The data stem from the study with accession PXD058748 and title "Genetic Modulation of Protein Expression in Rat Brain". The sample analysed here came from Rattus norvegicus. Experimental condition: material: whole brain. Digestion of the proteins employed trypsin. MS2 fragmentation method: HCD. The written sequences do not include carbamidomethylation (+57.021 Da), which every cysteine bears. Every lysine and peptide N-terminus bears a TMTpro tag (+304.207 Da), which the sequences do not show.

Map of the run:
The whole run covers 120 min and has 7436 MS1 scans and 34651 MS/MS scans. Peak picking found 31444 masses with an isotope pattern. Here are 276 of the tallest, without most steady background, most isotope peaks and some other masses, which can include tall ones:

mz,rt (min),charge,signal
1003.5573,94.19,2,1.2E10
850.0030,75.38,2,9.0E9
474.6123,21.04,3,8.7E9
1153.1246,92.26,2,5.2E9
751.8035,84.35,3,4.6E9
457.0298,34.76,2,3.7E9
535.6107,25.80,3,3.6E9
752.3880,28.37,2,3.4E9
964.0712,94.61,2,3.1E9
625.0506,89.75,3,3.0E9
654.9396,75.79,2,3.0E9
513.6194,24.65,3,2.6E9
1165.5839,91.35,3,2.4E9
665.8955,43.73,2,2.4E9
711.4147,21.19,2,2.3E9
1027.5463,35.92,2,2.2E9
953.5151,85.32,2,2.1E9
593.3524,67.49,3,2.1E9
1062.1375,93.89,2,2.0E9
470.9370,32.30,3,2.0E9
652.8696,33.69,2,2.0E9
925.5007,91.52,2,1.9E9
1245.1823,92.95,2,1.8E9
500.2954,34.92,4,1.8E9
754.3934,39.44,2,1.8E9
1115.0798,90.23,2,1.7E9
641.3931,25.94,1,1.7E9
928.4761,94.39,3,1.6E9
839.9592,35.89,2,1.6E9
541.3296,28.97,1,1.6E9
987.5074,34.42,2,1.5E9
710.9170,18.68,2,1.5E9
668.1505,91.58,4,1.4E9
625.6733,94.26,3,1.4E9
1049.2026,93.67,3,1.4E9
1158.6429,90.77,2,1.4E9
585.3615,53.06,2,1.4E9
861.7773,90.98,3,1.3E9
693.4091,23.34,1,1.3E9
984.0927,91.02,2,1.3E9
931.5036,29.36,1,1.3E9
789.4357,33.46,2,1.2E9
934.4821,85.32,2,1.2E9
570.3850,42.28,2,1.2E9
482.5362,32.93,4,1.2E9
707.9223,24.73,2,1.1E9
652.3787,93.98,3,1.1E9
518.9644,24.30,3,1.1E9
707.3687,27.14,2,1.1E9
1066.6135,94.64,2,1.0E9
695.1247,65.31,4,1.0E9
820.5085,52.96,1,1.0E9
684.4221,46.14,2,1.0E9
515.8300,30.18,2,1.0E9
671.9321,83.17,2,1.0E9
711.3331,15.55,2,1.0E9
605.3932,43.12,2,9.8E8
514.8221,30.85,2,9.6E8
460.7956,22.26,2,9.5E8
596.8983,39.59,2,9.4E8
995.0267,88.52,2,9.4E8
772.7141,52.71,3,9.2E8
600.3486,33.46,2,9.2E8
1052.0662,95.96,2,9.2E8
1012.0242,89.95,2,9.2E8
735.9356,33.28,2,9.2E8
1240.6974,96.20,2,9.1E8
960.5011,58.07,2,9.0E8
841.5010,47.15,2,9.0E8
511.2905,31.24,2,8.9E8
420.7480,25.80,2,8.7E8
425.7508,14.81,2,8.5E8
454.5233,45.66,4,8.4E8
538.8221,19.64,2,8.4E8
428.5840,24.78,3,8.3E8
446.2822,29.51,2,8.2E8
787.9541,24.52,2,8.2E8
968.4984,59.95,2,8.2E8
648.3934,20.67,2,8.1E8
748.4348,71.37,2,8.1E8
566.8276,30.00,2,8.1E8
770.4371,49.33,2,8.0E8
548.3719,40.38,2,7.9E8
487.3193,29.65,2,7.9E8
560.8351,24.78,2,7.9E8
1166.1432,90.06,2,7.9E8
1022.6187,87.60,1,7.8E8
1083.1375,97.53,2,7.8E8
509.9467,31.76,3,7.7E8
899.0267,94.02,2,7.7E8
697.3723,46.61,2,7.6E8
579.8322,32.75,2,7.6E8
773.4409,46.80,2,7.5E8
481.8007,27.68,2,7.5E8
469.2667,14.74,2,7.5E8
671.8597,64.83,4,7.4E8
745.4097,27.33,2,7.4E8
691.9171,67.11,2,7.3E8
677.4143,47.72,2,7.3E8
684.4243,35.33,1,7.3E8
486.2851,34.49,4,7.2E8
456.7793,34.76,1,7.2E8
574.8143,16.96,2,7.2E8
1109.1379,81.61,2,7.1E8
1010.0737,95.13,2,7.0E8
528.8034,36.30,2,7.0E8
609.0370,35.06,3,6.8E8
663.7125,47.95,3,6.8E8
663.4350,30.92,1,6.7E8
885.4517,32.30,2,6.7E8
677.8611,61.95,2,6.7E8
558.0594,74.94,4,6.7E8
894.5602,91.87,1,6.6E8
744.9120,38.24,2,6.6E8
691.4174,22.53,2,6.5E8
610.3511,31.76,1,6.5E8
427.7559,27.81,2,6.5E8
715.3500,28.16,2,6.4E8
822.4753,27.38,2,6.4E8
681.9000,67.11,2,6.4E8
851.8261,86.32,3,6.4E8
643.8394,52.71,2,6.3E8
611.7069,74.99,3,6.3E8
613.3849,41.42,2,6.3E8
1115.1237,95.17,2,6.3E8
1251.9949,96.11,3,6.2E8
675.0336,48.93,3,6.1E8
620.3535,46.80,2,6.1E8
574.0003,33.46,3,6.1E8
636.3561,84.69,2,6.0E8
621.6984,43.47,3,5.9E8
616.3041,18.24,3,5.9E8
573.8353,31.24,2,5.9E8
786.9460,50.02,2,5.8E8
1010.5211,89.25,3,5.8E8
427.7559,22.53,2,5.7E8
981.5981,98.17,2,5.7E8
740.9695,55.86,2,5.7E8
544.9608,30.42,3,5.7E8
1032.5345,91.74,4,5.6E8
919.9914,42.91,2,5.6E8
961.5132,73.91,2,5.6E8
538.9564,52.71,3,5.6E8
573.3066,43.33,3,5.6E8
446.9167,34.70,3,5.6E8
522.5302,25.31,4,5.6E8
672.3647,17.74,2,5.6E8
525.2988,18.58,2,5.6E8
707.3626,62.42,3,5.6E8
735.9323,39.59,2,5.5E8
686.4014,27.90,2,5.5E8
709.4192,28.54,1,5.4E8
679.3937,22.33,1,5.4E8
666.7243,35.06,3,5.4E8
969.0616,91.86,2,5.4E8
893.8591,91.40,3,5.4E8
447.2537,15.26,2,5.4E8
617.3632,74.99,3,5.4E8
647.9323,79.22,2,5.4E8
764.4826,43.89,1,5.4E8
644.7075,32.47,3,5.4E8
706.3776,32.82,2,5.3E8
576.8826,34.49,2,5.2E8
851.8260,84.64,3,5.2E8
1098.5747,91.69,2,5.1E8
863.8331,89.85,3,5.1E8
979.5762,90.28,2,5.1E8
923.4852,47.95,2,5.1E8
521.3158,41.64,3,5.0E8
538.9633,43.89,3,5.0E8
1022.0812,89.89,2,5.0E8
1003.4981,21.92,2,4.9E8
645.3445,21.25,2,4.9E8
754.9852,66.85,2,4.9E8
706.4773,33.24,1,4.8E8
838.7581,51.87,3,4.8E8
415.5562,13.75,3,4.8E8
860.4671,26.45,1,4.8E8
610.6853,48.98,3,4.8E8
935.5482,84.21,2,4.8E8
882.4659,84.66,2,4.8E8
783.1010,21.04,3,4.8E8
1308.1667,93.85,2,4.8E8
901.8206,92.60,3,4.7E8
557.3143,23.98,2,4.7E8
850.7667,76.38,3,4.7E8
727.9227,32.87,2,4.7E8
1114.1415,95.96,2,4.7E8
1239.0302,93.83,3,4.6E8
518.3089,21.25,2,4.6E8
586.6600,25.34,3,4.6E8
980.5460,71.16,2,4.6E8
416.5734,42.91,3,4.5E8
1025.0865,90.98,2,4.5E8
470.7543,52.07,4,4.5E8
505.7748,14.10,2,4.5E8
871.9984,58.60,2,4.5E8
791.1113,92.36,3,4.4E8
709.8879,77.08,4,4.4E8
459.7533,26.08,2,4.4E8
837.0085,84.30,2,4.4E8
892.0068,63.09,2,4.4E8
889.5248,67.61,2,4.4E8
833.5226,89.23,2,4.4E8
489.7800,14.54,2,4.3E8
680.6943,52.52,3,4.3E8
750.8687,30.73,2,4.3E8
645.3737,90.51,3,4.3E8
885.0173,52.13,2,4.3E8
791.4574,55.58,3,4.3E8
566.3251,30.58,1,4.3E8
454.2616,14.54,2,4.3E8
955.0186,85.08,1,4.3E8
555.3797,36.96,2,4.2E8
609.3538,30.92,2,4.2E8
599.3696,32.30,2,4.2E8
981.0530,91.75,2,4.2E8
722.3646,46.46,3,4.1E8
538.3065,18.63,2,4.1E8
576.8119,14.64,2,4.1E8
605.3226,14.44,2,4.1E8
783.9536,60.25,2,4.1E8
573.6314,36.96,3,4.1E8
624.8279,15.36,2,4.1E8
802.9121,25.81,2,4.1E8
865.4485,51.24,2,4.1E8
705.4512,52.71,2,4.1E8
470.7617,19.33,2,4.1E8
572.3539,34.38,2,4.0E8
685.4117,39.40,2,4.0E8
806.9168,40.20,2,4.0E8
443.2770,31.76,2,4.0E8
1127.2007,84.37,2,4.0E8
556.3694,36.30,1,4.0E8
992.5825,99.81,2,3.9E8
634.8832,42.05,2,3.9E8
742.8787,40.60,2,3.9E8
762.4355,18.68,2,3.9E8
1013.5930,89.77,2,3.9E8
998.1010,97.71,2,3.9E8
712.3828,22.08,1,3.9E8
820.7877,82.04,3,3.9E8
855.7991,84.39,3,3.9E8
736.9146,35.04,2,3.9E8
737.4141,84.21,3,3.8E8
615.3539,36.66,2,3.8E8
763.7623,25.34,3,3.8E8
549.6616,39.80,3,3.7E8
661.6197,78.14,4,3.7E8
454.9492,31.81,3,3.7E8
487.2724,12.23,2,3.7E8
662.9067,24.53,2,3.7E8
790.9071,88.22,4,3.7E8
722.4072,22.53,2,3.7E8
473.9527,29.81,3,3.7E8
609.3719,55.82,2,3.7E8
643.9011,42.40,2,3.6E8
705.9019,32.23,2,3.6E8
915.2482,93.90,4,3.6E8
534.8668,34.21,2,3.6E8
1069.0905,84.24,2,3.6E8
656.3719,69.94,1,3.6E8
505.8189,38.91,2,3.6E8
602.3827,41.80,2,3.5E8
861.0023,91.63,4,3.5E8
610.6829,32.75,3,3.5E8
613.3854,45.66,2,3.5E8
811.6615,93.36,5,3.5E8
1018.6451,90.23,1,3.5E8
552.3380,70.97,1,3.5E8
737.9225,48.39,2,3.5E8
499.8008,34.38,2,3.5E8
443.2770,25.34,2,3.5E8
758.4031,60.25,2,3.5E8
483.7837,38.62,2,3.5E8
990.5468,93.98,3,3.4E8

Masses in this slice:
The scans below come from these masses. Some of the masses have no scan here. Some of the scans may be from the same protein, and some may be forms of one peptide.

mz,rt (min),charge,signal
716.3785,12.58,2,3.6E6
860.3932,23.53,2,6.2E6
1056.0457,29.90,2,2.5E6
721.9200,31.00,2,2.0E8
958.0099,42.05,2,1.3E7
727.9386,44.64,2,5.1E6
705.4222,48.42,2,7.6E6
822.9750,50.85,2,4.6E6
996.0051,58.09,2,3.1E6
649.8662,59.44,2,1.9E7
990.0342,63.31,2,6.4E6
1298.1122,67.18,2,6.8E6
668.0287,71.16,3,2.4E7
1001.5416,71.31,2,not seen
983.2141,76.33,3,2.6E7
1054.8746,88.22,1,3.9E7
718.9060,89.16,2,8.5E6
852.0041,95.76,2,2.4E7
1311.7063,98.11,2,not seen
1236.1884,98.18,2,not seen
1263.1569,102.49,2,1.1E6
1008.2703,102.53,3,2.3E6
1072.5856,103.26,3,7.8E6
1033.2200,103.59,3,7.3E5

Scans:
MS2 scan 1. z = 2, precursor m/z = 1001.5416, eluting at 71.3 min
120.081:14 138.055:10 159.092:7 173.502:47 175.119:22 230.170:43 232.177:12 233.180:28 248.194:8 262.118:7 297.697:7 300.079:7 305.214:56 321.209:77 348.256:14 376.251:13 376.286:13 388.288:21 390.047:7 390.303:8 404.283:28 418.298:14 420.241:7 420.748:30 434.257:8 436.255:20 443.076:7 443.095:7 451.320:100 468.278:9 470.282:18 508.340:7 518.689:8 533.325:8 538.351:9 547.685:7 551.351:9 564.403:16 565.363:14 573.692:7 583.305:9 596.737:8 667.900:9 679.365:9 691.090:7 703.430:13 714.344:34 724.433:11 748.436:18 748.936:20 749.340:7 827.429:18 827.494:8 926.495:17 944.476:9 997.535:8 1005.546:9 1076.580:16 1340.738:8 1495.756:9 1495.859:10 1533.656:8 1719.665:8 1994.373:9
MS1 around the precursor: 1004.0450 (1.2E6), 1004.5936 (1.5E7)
Matched peaks: cleaved tag = 305.214, b1 = 436.255, y1 = 451.320, y2 = 564.403, b3 = 714.344, y3 = 724.433, b4 = 827.429, b5 = 926.495, b6 = 997.535, y6 = 1005.546, y7 = 1076.580
First choice: MYDLVAGSHCLK (99%)
Protein: Glycerol-3-phosphate dehydrogenase, mitochondrial (Gpd2, P35571)

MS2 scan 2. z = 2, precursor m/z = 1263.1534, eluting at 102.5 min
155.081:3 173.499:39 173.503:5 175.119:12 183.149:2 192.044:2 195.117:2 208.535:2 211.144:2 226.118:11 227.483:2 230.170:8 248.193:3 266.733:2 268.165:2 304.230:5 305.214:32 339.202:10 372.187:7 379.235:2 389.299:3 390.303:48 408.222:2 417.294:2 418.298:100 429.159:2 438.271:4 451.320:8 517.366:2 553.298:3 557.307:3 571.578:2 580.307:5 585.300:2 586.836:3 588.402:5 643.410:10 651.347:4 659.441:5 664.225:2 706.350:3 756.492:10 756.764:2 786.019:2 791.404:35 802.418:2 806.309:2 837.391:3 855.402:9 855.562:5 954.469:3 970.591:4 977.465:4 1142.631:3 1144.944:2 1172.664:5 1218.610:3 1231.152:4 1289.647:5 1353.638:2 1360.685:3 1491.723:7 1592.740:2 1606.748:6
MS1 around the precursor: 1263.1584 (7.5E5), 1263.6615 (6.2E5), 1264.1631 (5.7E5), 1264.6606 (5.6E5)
Matched peaks: y1 = 175.119, int PQ = 226.118, cleaved tag = 305.214, int PQL = 339.202, a1 = 390.303, b1 = 418.298, int PQLV = 438.271, int PQLVD = 553.298, y4 = 580.307, b3 = 643.410, y5 = 651.347, b4 = 756.492, y7-CH4SO = 791.404, y7-H2O = 837.391, y7 = 855.402, b5 = 855.562, b6 = 970.591, y9-CH4SO = 977.465, b8 = 1172.664, y11-CH4SO = 1218.610, precursor-CH4SO 2+ = 1231.152, y12-CH4SO = 1289.647, y12 = 1353.638, y13-CH4SO = 1360.685, y14-CH4SO = 1491.723, y15-CH4SO = 1606.748
First choice: LPQLVDMAAQIADGM(ox)AYIER (99%)
Protein: Tyrosine-protein kinase Yes (Yes1, F1LM93)

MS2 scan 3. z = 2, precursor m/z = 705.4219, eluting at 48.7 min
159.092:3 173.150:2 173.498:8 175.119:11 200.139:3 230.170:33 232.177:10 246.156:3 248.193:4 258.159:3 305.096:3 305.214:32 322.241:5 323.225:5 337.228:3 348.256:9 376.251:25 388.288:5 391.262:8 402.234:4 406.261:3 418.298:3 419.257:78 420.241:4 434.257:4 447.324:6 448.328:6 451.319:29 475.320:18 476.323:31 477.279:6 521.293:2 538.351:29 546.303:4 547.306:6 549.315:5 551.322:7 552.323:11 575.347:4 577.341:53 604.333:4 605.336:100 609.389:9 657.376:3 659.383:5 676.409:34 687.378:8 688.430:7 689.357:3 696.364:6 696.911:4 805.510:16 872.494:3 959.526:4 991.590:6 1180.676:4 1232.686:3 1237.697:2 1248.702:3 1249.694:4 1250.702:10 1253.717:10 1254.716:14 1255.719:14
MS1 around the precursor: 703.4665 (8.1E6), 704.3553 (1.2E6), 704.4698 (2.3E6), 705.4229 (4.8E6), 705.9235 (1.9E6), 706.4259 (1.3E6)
Matched peaks: immonium W = 159.092, cleaved tag = 305.214, a1 = 391.262, b1 = 419.257, y1 = 451.319, y2 = 538.351, a2 = 577.341, b2 = 605.336, y3 = 609.389, a3 = 676.409, b3-NH3 = 687.378, y4-H2O = 688.430, precursor-NH3 2+ = 696.911, y5 = 805.510, b5 = 872.494, b6 = 959.526, y6 = 991.590
First choice: NWVPASK (55%)
Protein: Homer protein homolog 2 (Homer2, O88801), if the peptide is right

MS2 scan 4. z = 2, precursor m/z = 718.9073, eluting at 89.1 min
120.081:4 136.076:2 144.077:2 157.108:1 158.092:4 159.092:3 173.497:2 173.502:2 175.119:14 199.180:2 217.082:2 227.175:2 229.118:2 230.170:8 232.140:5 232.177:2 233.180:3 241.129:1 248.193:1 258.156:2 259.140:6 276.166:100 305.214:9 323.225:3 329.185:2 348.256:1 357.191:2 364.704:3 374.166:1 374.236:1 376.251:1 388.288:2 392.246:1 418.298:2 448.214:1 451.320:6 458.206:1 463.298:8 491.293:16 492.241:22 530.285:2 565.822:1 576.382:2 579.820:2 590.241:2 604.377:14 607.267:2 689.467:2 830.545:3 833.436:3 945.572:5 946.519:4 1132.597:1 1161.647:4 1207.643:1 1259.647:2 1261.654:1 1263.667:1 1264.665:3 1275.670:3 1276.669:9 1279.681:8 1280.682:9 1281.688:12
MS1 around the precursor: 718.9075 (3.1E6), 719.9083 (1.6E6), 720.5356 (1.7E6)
Matched peaks: y1-H2O = 157.108, y1-NH3 = 158.092, immonium W = 159.092, y1 = 175.119, int LL-CO = 199.180, int DT = 217.082, int LL = 227.175, int LD = 229.118, y2-H2O = 258.156, y2-NH3 = 259.140, y2 = 276.166, cleaved tag = 305.214, y3-NH3 = 374.166, a1 = 463.298, b1 = 491.293, y4 = 492.241, a2 = 576.382, y5-NH3 = 590.241, b2 = 604.377, y5 = 607.267, a3 = 689.467, b4 = 830.545, y7 = 833.436, b5 = 945.572, y8 = 946.519, b7 = 1161.647
First choice: WLLLDTDTR (99%)
Protein: EMAP like 2 (Eml2, A0A8L2QPN8)

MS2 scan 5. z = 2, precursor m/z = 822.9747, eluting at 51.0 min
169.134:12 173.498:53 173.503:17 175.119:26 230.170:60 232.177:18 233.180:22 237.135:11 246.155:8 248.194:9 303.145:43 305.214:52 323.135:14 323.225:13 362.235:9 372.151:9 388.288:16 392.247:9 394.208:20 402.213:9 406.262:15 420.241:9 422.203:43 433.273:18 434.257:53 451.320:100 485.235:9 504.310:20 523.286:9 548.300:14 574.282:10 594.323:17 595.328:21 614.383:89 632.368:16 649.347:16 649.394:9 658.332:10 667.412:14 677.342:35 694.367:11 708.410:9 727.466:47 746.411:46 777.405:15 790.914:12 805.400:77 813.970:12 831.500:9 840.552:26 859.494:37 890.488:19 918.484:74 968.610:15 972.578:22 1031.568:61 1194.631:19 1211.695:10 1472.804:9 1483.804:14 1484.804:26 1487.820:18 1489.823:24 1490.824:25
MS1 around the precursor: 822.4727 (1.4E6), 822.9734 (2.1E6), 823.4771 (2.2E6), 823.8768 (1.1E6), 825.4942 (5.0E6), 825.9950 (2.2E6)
Matched peaks: cleaved tag = 305.214, int NEQ = 372.151, a1 = 406.262, b1 = 434.257, y1 = 451.320, int NEQL = 485.235, b2 = 548.300, y2 = 614.383, a3 = 649.347, b3 = 677.342, y3 = 727.466, a4 = 777.405, b4 = 805.400, precursor-H2O 2+ = 813.970, y4 = 840.552, a5 = 890.488, b5 = 918.484, y5 = 968.610, b6 = 1031.568, b7 = 1194.631, y7 = 1211.695
First choice: ENEQLLYK (99%)
Protein: TBC1 domain family member 5 (Tbc1d5, A0A0G2K712)

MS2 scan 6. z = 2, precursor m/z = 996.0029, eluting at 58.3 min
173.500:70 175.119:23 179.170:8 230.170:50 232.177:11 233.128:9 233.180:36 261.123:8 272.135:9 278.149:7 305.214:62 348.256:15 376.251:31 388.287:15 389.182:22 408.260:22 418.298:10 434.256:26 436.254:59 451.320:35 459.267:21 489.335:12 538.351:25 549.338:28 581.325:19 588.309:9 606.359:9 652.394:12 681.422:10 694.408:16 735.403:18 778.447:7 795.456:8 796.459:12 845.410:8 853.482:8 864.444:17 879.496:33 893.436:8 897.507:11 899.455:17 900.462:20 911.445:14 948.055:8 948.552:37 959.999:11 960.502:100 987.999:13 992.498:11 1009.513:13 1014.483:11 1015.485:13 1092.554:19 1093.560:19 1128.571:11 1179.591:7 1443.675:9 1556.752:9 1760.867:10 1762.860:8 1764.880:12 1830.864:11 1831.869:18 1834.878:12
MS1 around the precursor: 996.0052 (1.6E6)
Matched peaks: cleaved tag = 305.214, a1 = 408.260, b1 = 436.254, y1 = 451.320, y2 = 538.351, b2 = 549.338, b3 = 606.359, y3 = 652.394, b4 = 735.403, b5 = 864.444, y5 = 899.455, y6 = 1014.483, y6 iso1 = 1015.485, b7 = 1092.554, b7 iso1 = 1093.560, b8 = 1179.591
First choice: MLGEELDSCNSK (99%)
Protein: Spectrin repeat containing nuclear envelope protein 1 (Syne1, A0ABK0LEP2)

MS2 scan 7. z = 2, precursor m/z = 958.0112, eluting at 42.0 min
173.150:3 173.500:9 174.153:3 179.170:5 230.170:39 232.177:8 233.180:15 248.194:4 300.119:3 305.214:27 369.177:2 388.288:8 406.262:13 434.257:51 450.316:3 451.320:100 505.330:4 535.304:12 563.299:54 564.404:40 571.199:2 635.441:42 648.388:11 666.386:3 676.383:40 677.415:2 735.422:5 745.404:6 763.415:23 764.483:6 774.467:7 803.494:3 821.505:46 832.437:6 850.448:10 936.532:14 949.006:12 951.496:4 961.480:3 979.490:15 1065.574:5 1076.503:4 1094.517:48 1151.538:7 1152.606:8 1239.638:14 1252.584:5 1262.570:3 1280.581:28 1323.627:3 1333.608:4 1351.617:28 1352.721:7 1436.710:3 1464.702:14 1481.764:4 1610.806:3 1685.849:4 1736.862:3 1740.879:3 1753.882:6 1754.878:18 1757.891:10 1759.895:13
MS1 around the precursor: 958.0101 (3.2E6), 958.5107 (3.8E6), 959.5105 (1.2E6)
Matched peaks: cleaved tag = 305.214, a1 = 406.262, b1 = 434.257, y1 = 451.320, a2 = 535.304, b2 = 563.299, y2 = 564.404, y3 = 635.441, a3 = 648.388, b3 = 676.383, a4 = 735.422, b4-H2O = 745.404, b4 = 763.415, y4 = 764.483, y5-H2O = 803.494, y5 = 821.505, b5-H2O = 832.437, b5 = 850.448, y6 = 936.532, precursor-H2O 2+ = 949.006, a6 = 951.496, b6-H2O = 961.480, b6 = 979.490, y7 = 1065.574, b7-H2O = 1076.503, b7 = 1094.517, b8 = 1151.538, y8 = 1152.606, y9 = 1239.638, a9 = 1252.584, b9-H2O = 1262.570, b9 = 1280.581, a10 = 1323.627, b10-H2O = 1333.608, b10 = 1351.617, y10 = 1352.721, a11 = 1436.710, b11 = 1464.702, y11 = 1481.764
First choice: EELSSEDGEAIK (99%)
Protein: Ribosome quality control complex subunit NEMF (Nemf, A0A8I6A9M7)

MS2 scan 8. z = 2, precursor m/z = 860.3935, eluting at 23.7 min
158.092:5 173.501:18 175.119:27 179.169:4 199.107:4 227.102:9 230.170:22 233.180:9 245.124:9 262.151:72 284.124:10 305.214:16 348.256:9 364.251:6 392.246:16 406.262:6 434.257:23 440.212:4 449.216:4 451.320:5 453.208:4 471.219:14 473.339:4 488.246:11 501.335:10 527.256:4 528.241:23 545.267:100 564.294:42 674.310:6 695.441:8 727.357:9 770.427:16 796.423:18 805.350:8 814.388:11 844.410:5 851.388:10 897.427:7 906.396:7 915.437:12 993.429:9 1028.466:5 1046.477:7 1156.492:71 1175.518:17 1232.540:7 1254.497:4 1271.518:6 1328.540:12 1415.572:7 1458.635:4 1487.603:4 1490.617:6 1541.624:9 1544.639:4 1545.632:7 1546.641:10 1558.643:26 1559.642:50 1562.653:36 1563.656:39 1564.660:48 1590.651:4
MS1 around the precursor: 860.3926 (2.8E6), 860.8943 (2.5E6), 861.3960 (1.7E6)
Matched peaks: y1-NH3 = 158.092, y1 = 175.119, int PE-CO = 199.107, int PE = 227.102, y2-NH3 = 245.124, y2 = 262.151, int EGP = 284.124, cleaved tag = 305.214, a1 = 364.251, b1 = 392.246, y4-NH3 = 471.219, y4 = 488.246, y5-H2O = 527.256, y5-NH3 = 528.241, y5 = 545.267, b3 = 564.294, y6 = 674.310, b4 = 727.357, y7 = 805.350, b5 = 814.388, precursor-H2O 2+ = 851.388, b6-H2O = 897.427, y8 = 906.396, b6 = 915.437, y9 = 993.429, b7-H2O = 1028.466, b7 = 1046.477, y10 = 1156.492, b8 = 1175.518, b9 = 1232.540, y11-NH3 = 1254.497, y11 = 1271.518, y12 = 1328.540, b11 = 1458.635
First choice: SGDYSTMEGPESR (99%)
Protein: Rho GTPase-activating protein 39 (Arhgap39, A6HSD4)

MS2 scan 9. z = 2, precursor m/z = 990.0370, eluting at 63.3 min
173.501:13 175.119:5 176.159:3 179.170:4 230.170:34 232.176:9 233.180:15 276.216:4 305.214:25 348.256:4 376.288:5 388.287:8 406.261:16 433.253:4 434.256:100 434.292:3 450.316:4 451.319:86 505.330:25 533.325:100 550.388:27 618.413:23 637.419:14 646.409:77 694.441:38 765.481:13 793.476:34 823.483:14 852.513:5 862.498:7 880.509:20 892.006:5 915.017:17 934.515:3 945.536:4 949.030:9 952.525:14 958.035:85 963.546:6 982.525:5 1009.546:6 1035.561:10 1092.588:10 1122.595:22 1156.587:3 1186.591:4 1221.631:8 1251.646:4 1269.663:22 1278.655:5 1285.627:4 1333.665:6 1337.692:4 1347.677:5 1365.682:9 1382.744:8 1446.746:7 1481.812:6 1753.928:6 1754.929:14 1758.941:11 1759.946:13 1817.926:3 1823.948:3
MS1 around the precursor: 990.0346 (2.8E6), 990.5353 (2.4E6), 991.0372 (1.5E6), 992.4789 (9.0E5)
Matched peaks: cleaved tag = 305.214, a1 = 406.261, b1 = 434.256, y1-NH3 = 434.292, y1 = 451.319, a2 = 505.330, b2 = 533.325, y2 = 550.388, a3 = 618.413, y3 = 637.419, b3 = 646.409, y4 = 694.441, a4 = 765.481, b4 = 793.476, y5 = 823.483, a5 = 852.513, b5-H2O = 862.498, b5 = 880.509, y6-H2O = 934.515, y6 = 952.525, precursor-CH4SO 2+ = 958.035, b6-CH4SO = 963.546, y7-CH4SO = 1035.561, b7-CH4SO = 1092.588, y8-CH4SO = 1122.595, b7 = 1156.587, y8 = 1186.591, b8-CH4SO = 1221.631, y9-CH4SO = 1269.663, b9-CH4SO = 1278.655, b8 = 1285.627, y9 = 1333.665, b10-CH4SO = 1365.682, y10-CH4SO = 1382.744, y10 = 1446.746, y11-CH4SO = 1481.812
First choice: EVIFSM(ox)EEGSVK (99%)
Protein: EMAP like 2 (Eml2, A0A8L2QPN8)

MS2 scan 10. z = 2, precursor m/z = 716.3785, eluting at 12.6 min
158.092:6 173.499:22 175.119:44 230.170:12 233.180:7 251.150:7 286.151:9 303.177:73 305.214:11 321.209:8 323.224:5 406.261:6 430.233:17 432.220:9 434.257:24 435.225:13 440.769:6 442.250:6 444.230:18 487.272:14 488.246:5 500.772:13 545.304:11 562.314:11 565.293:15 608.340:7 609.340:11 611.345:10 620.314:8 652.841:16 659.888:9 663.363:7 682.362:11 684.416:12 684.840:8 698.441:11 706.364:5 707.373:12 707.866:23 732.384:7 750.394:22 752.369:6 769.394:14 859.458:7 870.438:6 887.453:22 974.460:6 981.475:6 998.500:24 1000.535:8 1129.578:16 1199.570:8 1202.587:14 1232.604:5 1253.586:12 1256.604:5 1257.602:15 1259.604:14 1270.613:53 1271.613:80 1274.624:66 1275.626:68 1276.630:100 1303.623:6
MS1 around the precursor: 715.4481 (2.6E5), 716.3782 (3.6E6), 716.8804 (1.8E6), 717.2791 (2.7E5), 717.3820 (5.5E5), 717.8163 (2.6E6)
Matched peaks: y1-NH3 = 158.092, y1 = 175.119, y2-NH3 = 286.151, y2 = 303.177, cleaved tag = 305.214, a1 = 406.261, y3 = 432.220, b1 = 434.257, b5-H2O 2+ = 435.225, b5 2+ = 444.230, b6 2+ = 500.772, y4 = 545.304, b2 = 562.314, b7 2+ = 565.293, b8-H2O 2+ = 620.314, b3 = 663.363, y5 = 682.362, precursor-H2O 2+ = 707.373, precursor-NH3 2+ = 707.866, b4-H2O = 732.384, b4 = 750.394, y6-NH3 = 752.369, y6 = 769.394, a5 = 859.458, y7 = 870.438, b5 = 887.453, y8-NH3 = 981.475, y8 = 998.500, b6 = 1000.535, b7 = 1129.578
First choice: EQTSHLEQR (99%)
Protein: Spectrin repeat containing nuclear envelope protein 1 (Syne1, A0ABK0LEP2)

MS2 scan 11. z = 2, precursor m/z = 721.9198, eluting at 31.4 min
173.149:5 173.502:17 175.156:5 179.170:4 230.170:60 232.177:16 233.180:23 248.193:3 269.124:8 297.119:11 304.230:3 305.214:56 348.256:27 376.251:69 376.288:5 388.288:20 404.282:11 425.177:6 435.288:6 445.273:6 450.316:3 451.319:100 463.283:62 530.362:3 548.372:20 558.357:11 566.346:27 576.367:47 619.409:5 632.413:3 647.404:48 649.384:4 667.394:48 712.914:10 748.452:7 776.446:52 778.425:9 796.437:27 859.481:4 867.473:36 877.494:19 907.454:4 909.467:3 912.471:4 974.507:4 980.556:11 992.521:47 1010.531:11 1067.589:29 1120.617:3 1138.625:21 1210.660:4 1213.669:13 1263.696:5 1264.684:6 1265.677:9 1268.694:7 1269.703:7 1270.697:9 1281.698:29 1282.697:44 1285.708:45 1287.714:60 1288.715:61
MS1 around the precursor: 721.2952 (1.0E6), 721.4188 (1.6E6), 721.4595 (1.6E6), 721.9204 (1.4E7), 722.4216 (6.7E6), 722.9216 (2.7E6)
Matched peaks: cleaved tag = 305.214, a1 = 348.256, b1 = 376.251, a2 = 435.288, b2-H2O = 445.273, y1 = 451.319, b2 = 463.283, a3 = 548.372, b3-H2O = 558.357, y2 = 566.346, b3 = 576.367, a4 = 619.409, b4 = 647.404, y3-H2O = 649.384, y3 = 667.394, precursor-H2O 2+ = 712.914, a5 = 748.452, b5 = 776.446, y4-H2O = 778.425, y4 = 796.437, b6-H2O = 859.481, y5 = 867.473, b6 = 877.494, b7-H2O = 974.507, y6 = 980.556, b7 = 992.521, y7 = 1067.589
First choice: ASLAETDK (99%)
Protein: V-type proton ATPase catalytic subunit A (Atp6v1a, A0A1W2Q641)

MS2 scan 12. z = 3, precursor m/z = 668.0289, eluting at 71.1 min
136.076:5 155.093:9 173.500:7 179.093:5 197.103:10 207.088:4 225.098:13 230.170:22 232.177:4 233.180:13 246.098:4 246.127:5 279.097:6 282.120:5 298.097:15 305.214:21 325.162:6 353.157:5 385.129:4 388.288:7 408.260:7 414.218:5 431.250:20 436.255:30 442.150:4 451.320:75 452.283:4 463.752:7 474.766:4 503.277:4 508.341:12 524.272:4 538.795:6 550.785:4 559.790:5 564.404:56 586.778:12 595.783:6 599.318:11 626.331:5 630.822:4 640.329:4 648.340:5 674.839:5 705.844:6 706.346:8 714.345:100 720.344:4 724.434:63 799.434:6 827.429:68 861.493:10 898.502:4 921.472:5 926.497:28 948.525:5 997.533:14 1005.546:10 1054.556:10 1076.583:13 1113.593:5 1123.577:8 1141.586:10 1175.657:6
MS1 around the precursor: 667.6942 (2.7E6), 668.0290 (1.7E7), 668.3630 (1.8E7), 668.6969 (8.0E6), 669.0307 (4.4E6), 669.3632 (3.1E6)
Same neutral mass as scan 1, at another charge and at about the same time. The peaks in common include that scan's b4, b5, b6, y1, y2, y3, y6 and y7.
Matched peaks: immonium Y = 136.076, int SH-CO = 197.103, int SH-H2O = 207.088, int SH = 225.098, int YD = 279.097, int GSH = 282.120, int HC = 298.097, cleaved tag = 305.214, int AGSH = 353.157, int SHC = 385.129, a1 = 408.260, y4 2+ = 431.250, b1 = 436.255, int GSHC = 442.150, y1 = 451.320, y5 2+ = 474.766, y6 2+ = 503.277, y7 2+ = 538.795, y2 = 564.404, b2 = 599.318, b9-H2O 2+ = 630.822, b3 = 714.345, y3 = 724.434, a4 = 799.434, b4 = 827.429, y4 = 861.493, a5 = 898.502, b5 = 926.497, y5 = 948.525, b6 = 997.533, y6 = 1005.546, b7 = 1054.556, y7 = 1076.583, a8 = 1113.593, b8-H2O = 1123.577, b8 = 1141.586, y8 = 1175.657
First choice: MYDLVAGSHCLK (99%)
Protein: Glycerol-3-phosphate dehydrogenase, mitochondrial (Gpd2, P35571)

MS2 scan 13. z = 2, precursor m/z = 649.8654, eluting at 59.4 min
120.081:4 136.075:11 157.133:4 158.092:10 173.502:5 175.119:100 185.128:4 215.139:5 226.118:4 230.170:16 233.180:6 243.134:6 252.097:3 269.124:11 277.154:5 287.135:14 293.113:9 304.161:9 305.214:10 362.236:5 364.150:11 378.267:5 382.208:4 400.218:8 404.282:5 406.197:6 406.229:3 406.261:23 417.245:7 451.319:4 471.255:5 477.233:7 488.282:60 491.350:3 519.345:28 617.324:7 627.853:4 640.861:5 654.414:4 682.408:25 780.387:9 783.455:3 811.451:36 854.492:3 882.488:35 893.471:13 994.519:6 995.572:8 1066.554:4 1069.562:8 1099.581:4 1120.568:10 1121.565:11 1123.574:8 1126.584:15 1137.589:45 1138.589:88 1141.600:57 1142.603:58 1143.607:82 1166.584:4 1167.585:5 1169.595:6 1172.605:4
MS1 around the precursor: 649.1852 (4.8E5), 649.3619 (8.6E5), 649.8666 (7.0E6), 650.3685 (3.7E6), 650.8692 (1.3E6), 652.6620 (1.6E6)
Matched peaks: immonium Y = 136.075, int AL-CO = 157.133, y1-NH3 = 158.092, y1 = 175.119, int AL = 185.128, int LE-CO = 215.139, int LE = 243.134, int LY = 277.154, y2-NH3 = 287.135, int YE = 293.113, y2 = 304.161, cleaved tag = 305.214, int YEA = 364.150, a1 = 378.267, y3-NH3 = 400.218, int LYE = 406.197, b1 = 406.261, y3 = 417.245, y4-NH3 = 471.255, int LYEA = 477.233, y4 = 488.282, a2 = 491.350, b2 = 519.345, y5 = 617.324, precursor-H2O 2+ = 640.861, a3 = 654.414, b3 = 682.408, y6 = 780.387, a4 = 783.455, b4 = 811.451, a5 = 854.492, b5 = 882.488, y7 = 893.471, b6 = 995.572
First choice: TLYEALER (99%)
Protein: Spectrin repeat containing nuclear envelope protein 1 (Syne1, A0ABK0LEP2)

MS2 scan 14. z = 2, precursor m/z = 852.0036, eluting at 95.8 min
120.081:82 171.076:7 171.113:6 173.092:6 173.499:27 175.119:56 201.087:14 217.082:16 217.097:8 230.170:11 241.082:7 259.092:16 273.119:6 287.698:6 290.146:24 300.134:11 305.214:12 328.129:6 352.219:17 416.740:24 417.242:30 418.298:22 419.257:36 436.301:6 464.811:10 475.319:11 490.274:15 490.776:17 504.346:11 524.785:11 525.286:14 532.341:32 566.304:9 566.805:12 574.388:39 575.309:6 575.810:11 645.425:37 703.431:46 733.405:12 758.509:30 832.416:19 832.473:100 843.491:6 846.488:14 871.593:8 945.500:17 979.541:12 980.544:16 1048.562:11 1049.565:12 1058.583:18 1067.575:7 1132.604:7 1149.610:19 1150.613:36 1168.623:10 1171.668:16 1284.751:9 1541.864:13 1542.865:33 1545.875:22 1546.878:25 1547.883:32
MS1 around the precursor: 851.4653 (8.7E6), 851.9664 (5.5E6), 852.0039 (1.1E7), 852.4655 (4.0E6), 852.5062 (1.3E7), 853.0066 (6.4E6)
Matched peaks: y1 = 175.119, y2-NH3 = 273.119, y2 = 290.146, cleaved tag = 305.214, b1 = 419.257, a2 = 504.346, b2 = 532.341, b3 = 645.425, b4 = 758.509, y8 = 832.416, precursor-NH3 2+ = 843.491, b5 = 871.593, y9 = 945.500, y10 = 1058.583, y11 = 1171.668, y12 = 1284.751
First choice: NLLLLGATAIEDR (99%)
Protein: Phospholipid-transporting ATPase (Atp8a2, A0A8I5ZQP3)

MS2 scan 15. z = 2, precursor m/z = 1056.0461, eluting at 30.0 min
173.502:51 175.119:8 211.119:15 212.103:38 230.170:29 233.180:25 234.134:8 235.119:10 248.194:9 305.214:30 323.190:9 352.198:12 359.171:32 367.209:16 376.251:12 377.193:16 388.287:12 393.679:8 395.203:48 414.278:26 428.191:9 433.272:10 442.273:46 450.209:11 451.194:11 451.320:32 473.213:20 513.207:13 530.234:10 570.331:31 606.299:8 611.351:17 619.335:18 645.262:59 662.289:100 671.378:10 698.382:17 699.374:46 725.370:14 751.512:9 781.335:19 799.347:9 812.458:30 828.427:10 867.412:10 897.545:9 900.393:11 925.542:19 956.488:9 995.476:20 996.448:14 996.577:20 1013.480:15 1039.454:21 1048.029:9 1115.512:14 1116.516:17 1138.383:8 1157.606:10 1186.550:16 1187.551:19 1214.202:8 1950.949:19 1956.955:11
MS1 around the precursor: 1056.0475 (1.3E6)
Matched peaks: cleaved tag = 305.214, a1 = 414.278, b1 = 442.273, y1 = 451.320, b2 = 570.331, y2 = 611.351, a3 = 671.378, y3 = 698.382, b3 = 699.374, b4 = 812.458, a5 = 897.545, b5 = 925.542, b6 = 996.577, y6 = 1115.512, y6 iso1 = 1116.516, y7 = 1186.550, y7 iso1 = 1187.551
First choice: HQELLACQESCK (99%)
Protein: Spectrin repeat containing nuclear envelope protein 1 (Syne1, A0ABK0LEP2)

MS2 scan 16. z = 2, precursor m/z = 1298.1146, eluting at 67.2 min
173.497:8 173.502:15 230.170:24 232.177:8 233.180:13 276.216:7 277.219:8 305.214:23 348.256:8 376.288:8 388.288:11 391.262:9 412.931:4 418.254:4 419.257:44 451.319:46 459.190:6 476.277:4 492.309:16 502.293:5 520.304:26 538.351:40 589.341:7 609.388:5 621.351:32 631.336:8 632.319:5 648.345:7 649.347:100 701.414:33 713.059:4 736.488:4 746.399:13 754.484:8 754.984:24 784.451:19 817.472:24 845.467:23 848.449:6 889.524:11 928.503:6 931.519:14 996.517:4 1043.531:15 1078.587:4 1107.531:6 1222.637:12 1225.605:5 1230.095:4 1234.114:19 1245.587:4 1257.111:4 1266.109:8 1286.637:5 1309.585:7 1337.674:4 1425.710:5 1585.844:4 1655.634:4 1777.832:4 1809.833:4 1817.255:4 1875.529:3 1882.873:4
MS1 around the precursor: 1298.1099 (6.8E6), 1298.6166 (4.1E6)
Matched peaks: cleaved tag = 305.214, a1 = 391.262, b1 = 419.257, y1 = 451.319, int PVM(ox)D = 459.190, a2 = 492.309, b2-H2O = 502.293, b2 = 520.304, y2 = 538.351, a3 = 621.351, b3-H2O = 631.336, b3-NH3 = 632.319, b3 = 649.347, y3 = 701.414, b4 = 746.399, y4-CH4SO = 784.451, a5 = 817.472, b5 = 845.467, y4 = 848.449, b6-CH4SO = 928.503, y5-CH4SO = 931.519, b7-CH4SO = 1043.531, y6-CH4SO = 1078.587, b7 = 1107.531, y8-CH4SO = 1222.637, b9-CH4SO = 1245.587, precursor-CH4SO 2+ = 1266.109, y8 = 1286.637, b9 = 1309.585, y9-CH4SO = 1337.674, y14-CH4SO = 1882.873
First choice: NTEPVM(ox)DSDGSFFM(ox)YSK (99%)
Protein: Ig gamma-2B chain C region (Igh-1a, P20761)

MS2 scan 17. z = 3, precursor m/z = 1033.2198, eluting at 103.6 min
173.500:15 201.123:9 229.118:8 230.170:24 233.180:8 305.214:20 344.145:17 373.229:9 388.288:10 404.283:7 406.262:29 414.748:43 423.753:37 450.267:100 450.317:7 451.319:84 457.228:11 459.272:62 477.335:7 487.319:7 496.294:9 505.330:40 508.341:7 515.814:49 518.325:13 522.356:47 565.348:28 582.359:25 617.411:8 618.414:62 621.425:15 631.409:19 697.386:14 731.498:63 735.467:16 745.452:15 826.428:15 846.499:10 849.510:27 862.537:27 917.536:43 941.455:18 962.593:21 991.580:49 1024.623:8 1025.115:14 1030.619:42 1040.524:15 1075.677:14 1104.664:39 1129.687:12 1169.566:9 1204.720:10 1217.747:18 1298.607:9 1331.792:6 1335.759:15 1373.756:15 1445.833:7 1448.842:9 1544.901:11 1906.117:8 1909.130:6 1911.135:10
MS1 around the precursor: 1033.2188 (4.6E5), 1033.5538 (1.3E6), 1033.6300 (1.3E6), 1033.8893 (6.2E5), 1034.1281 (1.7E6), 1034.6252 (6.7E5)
Matched peaks: cleaved tag = 305.214, int VED = 344.145, b1 = 404.283, y1 = 451.319, int LVED = 457.228, b2 = 518.325, y2 = 582.359, b3 = 631.409, y3 = 697.386, b4 = 745.452, y4 = 826.428, b5 = 846.499, b6 = 917.536, y5 = 941.455, b7 = 1030.619, y6 = 1040.524, b8 = 1129.687, y7 = 1169.566, y8 = 1298.607, b10 = 1373.756
First choice: VNINTALVEDIISLEEVDEDMK (99%)
Protein: Ribosome-recycling factor, mitochondrial (Mrrf, Q5RKI9)
Another precursor seems to contribute: TVLIMELINNVAK [z=2] - b2 = 505.330, y2 = 522.356, b3 = 618.414, y3 = 621.425, b4 = 731.498, y4 = 735.467, y5 = 849.510, b5 = 862.537, y6 = 962.593, b6 = 991.580, y7 = 1075.677, b7 = 1104.664, y8 = 1204.720, b8 = 1217.747, b9 = 1331.792, y9 = 1335.759, b10 = 1445.833, y10 = 1448.842, b11 = 1544.901

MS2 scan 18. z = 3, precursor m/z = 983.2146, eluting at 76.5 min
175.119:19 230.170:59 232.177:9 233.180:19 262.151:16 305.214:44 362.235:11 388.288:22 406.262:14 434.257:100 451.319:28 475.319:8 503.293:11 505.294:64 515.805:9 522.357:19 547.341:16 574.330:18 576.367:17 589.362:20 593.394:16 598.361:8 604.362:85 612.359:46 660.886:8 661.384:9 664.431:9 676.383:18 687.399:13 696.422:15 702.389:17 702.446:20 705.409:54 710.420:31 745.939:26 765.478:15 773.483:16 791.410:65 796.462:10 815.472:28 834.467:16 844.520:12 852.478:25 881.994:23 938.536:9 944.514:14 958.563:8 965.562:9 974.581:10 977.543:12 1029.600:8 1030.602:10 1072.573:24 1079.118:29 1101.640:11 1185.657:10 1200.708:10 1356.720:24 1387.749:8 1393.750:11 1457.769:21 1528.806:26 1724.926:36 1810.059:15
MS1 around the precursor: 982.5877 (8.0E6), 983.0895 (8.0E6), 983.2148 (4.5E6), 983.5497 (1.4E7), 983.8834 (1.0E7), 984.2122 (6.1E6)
Matched peaks: y1 = 175.119, y2 = 262.151, cleaved tag = 305.214, a1 = 406.262, b1 = 434.257, y4 = 503.293, b2 = 547.341, y5 = 574.330, b5 2+ = 612.359, b6 2+ = 660.886, b6 2+ iso1 = 661.384, b3 = 676.383, y6 = 702.389, b7 2+ = 710.420, b8 2+ = 745.939, b4 = 791.410, b9 2+ = 796.462, y7 = 815.472, b11 2+ = 881.994, b12 2+ = 938.536, y8 = 944.514, precursor-NH3 3+ = 977.543, y9 = 1072.573, y17 2+ = 1079.118, y10 = 1185.657, y12 = 1356.720, y13 = 1457.769, y14 = 1528.806, y16 = 1724.926
First choice: EIEDKPVATGNIQELQAQISR (99%)
Protein: Spectrin repeat containing nuclear envelope protein 1 (Syne1, A0ABK0LEP2)
Another precursor seems to contribute: GLNLAANAAVTAAAK [z=2] - y1 = 451.319, b2 = 475.319, y2 = 522.357, b3 = 589.362, y3 = 593.394, y4 = 664.431, b4 = 702.446, y5 = 765.478, b5 = 773.483, b6 = 844.520, b7 = 958.563, b8 = 1029.600

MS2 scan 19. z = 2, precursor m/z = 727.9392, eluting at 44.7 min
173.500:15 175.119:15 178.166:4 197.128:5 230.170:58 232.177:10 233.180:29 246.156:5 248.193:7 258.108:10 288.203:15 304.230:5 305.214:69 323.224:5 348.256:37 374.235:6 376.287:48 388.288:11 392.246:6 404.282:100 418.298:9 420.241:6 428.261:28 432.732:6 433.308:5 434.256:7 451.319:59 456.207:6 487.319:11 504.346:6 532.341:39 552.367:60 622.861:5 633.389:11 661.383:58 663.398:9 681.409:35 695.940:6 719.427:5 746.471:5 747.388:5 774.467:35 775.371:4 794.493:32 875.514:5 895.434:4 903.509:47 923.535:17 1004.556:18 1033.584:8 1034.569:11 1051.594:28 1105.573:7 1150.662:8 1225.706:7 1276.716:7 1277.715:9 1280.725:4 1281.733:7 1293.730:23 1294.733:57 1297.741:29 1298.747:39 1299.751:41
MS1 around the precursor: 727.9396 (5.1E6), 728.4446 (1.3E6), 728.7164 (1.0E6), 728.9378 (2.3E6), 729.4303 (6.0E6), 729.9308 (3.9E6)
Matched peaks: int QE = 258.108, cleaved tag = 305.214, a1 = 376.287, b1 = 404.282, y1-H2O = 433.308, y1 = 451.319, a2 = 504.346, b2 = 532.341, y2 = 552.367, a3 = 633.389, b3 = 661.383, y3-H2O = 663.398, y3 = 681.409, precursor-NH3 2+ = 719.427, a4 = 746.471, b4 = 774.467, y4 = 794.493, a5 = 875.514, b5 = 903.509, y5 = 923.535, b6 = 1004.556, y6-H2O = 1033.584, y6-NH3 = 1034.569, y6 = 1051.594
First choice: VQELETK (99%)
Protein: Phospholipid-transporting ATPase (Atp8a2, A0A8I5ZQP3) (or a close relative)

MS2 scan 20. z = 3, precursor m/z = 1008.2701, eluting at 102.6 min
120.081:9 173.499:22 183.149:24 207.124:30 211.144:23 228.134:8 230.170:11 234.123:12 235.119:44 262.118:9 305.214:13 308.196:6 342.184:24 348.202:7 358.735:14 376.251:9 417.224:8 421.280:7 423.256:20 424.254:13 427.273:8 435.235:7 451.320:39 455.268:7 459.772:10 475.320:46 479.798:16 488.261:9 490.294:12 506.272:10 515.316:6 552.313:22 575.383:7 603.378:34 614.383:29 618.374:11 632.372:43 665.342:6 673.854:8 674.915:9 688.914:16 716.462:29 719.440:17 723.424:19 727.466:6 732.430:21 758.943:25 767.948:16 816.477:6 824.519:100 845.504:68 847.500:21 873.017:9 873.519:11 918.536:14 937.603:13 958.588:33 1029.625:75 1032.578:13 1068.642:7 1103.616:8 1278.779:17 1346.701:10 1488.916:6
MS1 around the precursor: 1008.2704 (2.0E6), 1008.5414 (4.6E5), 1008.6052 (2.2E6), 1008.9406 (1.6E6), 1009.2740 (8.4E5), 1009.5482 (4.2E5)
Matched peaks: int PL-CO = 183.149, int PH-CO = 207.124, int PL = 211.144, int NL = 228.134, int PH = 235.119, cleaved tag = 305.214, int PLP = 308.196, int PIM = 342.184, int PHL = 348.202, b1 = 376.251, int PLPI = 421.280, int PHLS = 435.235, y1 = 451.320, int LPIM = 455.268, b2 = 490.294, int PHLSA = 506.272, a3 = 575.383, b3 = 603.378, y2 = 614.383, b9 2+ = 632.372, b10 2+ = 688.914, b4 = 716.462, b11-H2O 2+ = 723.424, y3 = 727.466, b11 2+ = 732.430, b12-H2O 2+ = 758.943, b12 2+ = 767.948, b13 2+ = 816.477, y4 = 824.519, b5 = 845.504, b14 2+ = 873.017, b14 2+ iso1 = 873.519, y5 = 937.603, b6 = 958.588, b7 = 1029.625, y6 = 1068.642, y8 = 1278.779, y10 = 1488.916
First choice: ANLLEIAPHLSAPLPIMLPLYK (99%)
Protein: Glycerol-3-phosphate dehydrogenase, mitochondrial (Gpd2, P35571)

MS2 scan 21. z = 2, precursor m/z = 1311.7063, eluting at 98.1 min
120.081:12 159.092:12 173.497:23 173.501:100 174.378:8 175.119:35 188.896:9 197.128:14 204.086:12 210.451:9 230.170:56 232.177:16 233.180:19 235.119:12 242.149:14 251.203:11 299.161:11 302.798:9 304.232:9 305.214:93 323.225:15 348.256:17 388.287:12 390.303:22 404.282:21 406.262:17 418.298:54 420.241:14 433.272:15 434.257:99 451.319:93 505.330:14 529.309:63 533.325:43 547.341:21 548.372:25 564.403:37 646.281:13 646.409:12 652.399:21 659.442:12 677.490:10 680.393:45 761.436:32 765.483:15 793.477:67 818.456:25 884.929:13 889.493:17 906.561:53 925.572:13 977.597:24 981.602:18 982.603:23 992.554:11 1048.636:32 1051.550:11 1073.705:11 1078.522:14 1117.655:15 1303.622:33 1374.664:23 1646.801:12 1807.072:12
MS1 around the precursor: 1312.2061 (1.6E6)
Matched peaks: immonium F = 120.081, y1 = 175.119, cleaved tag = 305.214, a1 = 406.262, b1 = 434.257, a2 = 505.330, y5 = 529.309, b2 = 533.325, a3 = 652.399, b3 = 680.393, a4 = 765.483, b4 = 793.477, b5 = 906.561, b6 = 977.597, b7 = 1048.636, y10 = 1078.522, b8-H2O = 1117.655, y13 = 1303.622, y14 = 1374.664
First choice: EVFLLAASIAPAGSGFEEPGTVR (99%)
Protein: ADP-ribosylation factor like GTPase 10 (Arl10, A0A8I6AS90)

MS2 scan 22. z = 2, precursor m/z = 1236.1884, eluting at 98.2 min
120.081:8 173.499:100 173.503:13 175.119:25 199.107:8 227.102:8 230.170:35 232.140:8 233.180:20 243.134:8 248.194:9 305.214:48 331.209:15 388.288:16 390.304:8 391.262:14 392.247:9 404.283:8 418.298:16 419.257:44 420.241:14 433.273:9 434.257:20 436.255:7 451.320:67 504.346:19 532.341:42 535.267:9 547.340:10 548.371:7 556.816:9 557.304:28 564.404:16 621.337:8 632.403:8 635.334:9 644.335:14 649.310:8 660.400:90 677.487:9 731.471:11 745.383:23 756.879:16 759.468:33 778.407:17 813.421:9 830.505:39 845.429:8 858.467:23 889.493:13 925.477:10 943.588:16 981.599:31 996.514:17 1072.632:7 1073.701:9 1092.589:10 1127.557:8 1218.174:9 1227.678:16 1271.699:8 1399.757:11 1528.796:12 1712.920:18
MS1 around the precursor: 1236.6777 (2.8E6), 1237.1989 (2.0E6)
Matched peaks: y1 = 175.119, int PE-CO = 199.107, int PE = 227.102, y2 = 232.140, int LE = 243.134, cleaved tag = 305.214, y3 = 331.209, a1 = 391.262, b1 = 419.257, a2 = 504.346, b2 = 532.341, y5 = 557.304, a3 = 632.403, y6 = 644.335, b3 = 660.400, a4 = 731.471, y7 = 745.383, b4 = 759.468, b5 = 830.505, y8 = 858.467, b6 = 943.588, b7 = 1072.632, precursor-NH3 2+ = 1227.678, y12 = 1271.699, y13 = 1399.757, y14 = 1528.796, y16 = 1712.920
First choice: NLQVALEQAQTILTSPEVGR (99%)
Protein: Spectrin repeat containing nuclear envelope protein 1 (Syne1, A0ABK0LEP2)

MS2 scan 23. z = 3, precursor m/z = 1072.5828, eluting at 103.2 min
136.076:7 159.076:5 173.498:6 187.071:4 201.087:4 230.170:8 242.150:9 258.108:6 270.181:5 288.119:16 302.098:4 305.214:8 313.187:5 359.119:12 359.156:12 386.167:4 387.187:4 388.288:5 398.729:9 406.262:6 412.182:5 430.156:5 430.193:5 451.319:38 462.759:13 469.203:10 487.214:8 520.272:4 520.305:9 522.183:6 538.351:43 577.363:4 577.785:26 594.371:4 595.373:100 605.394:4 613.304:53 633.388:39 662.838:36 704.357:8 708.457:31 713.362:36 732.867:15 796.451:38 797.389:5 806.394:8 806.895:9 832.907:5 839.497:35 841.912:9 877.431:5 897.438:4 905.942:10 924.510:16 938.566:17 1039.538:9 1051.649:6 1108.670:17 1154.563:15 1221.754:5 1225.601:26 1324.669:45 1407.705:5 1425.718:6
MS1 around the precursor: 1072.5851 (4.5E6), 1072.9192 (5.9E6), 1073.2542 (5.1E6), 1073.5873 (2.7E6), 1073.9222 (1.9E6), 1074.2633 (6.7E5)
Matched peaks: immonium Y = 136.076, int TG = 159.076, int DA = 187.071, int EA = 201.087, int AGL = 242.150, int GEA = 258.108, int GLV = 270.181, int TGE = 288.119, int DDA = 302.098, cleaved tag = 305.214, int AAGL = 313.187, int QDD = 359.119, int TGEA = 359.156, int DAVT = 387.187, b1 = 406.262, int QDDA = 430.156, y1 = 451.319, b2 = 520.305, int YQDD = 522.183, y2 = 538.351, y3-H2O = 577.363, y3 = 595.373, a3 = 605.394, b3 = 633.388, y4 = 708.457, b4 = 796.451, y5 = 839.497, b5 = 924.510, y6 = 938.566, b6 = 1039.538, y7 = 1051.649, y8 = 1108.670, b7 = 1154.563, y9 = 1221.754, b8 = 1225.601, b9 = 1324.669, b10-H2O = 1407.705, b10 = 1425.718
First choice: TNLYQDDAVTGEAAGLALGLVMLGSK (99%)
Protein: 26S proteasome non-ATPase regulatory subunit 1 (Psmd1, O88761)

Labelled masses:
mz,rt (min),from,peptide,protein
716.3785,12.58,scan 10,EQTSHLEQR,Syne1
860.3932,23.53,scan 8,SGDYSTMEGPESR,Arhgap39
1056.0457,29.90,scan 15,HQELLACQESCK,Syne1
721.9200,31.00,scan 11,ASLAETDK,Atp6v1a
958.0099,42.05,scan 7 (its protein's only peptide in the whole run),EELSSEDGEAIK,Nemf (rests on one peptide)
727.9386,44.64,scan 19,VQELETK,Atp8a2 (or a close relative)
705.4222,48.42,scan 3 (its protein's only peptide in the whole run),NWVPASK (uncertain),"Homer2, if the peptide is right (rests on one peptide)"
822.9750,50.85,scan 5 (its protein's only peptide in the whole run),ENEQLLYK,Tbc1d5 (rests on one peptide)
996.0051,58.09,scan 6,MLGEELDSCNSK,Syne1
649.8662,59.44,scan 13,TLYEALER,Syne1
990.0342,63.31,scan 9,EVIFSM(ox)EEGSVK,Eml2
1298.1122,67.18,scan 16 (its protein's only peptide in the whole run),NTEPVM(ox)DSDGSFFM(ox)YSK,Igh-1a (rests on one peptide)
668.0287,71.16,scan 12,MYDLVAGSHCLK,Gpd2
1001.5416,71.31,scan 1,MYDLVAGSHCLK,Gpd2
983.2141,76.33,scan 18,EIEDKPVATGNIQELQAQISR,Syne1
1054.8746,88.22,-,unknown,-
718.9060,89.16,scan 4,WLLLDTDTR,Eml2
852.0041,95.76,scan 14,NLLLLGATAIEDR,Atp8a2
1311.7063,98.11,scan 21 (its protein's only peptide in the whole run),EVFLLAASIAPAGSGFEEPGTVR,Arl10 (rests on one peptide)
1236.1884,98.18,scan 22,NLQVALEQAQTILTSPEVGR,Syne1
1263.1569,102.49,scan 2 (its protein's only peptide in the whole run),LPQLVDMAAQIADGM(ox)AYIER,Yes1 (rests on one peptide)
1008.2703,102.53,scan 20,ANLLEIAPHLSAPLPIMLPLYK,Gpd2
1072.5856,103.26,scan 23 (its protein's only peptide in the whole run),TNLYQDDAVTGEAAGLALGLVMLGSK,Psmd1 (rests on one peptide)
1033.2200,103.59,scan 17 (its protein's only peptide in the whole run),VNINTALVEDIISLEEVDEDMK,Mrrf (rests on one peptide)

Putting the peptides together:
- Scans 1, 12 and 20: 2 peptides of Glycerol-3-phosphate dehydrogenase, mitochondrial (Gpd2, P35571). These scans cover residues 145-166 and 179-190 of its 727 residues.
- Scans 4 and 9: 2 peptides of EMAP like 2 (Eml2, A0A8L2QPN8). These scans cover residues 203-214 and 634-642 of its 841 residues.
- Scans 6, 10, 13, 15, 18 and 22: 6 peptides of Spectrin repeat containing nuclear envelope protein 1 (Syne1, A0ABK0LEP2). These scans cover residues 845-856, 4304-4312, 5452-5463, 5631-5650, 5763-5783 and 5960-5967 of its 8820 residues.
- Scans 14 and 19: 2 peptides of Phospholipid-transporting ATPase (Atp8a2, A0A8I5ZQP3). These scans cover residues 670-682 and 1104-1110 of its 1188 residues. 1 of the peptides could also come from a close relative.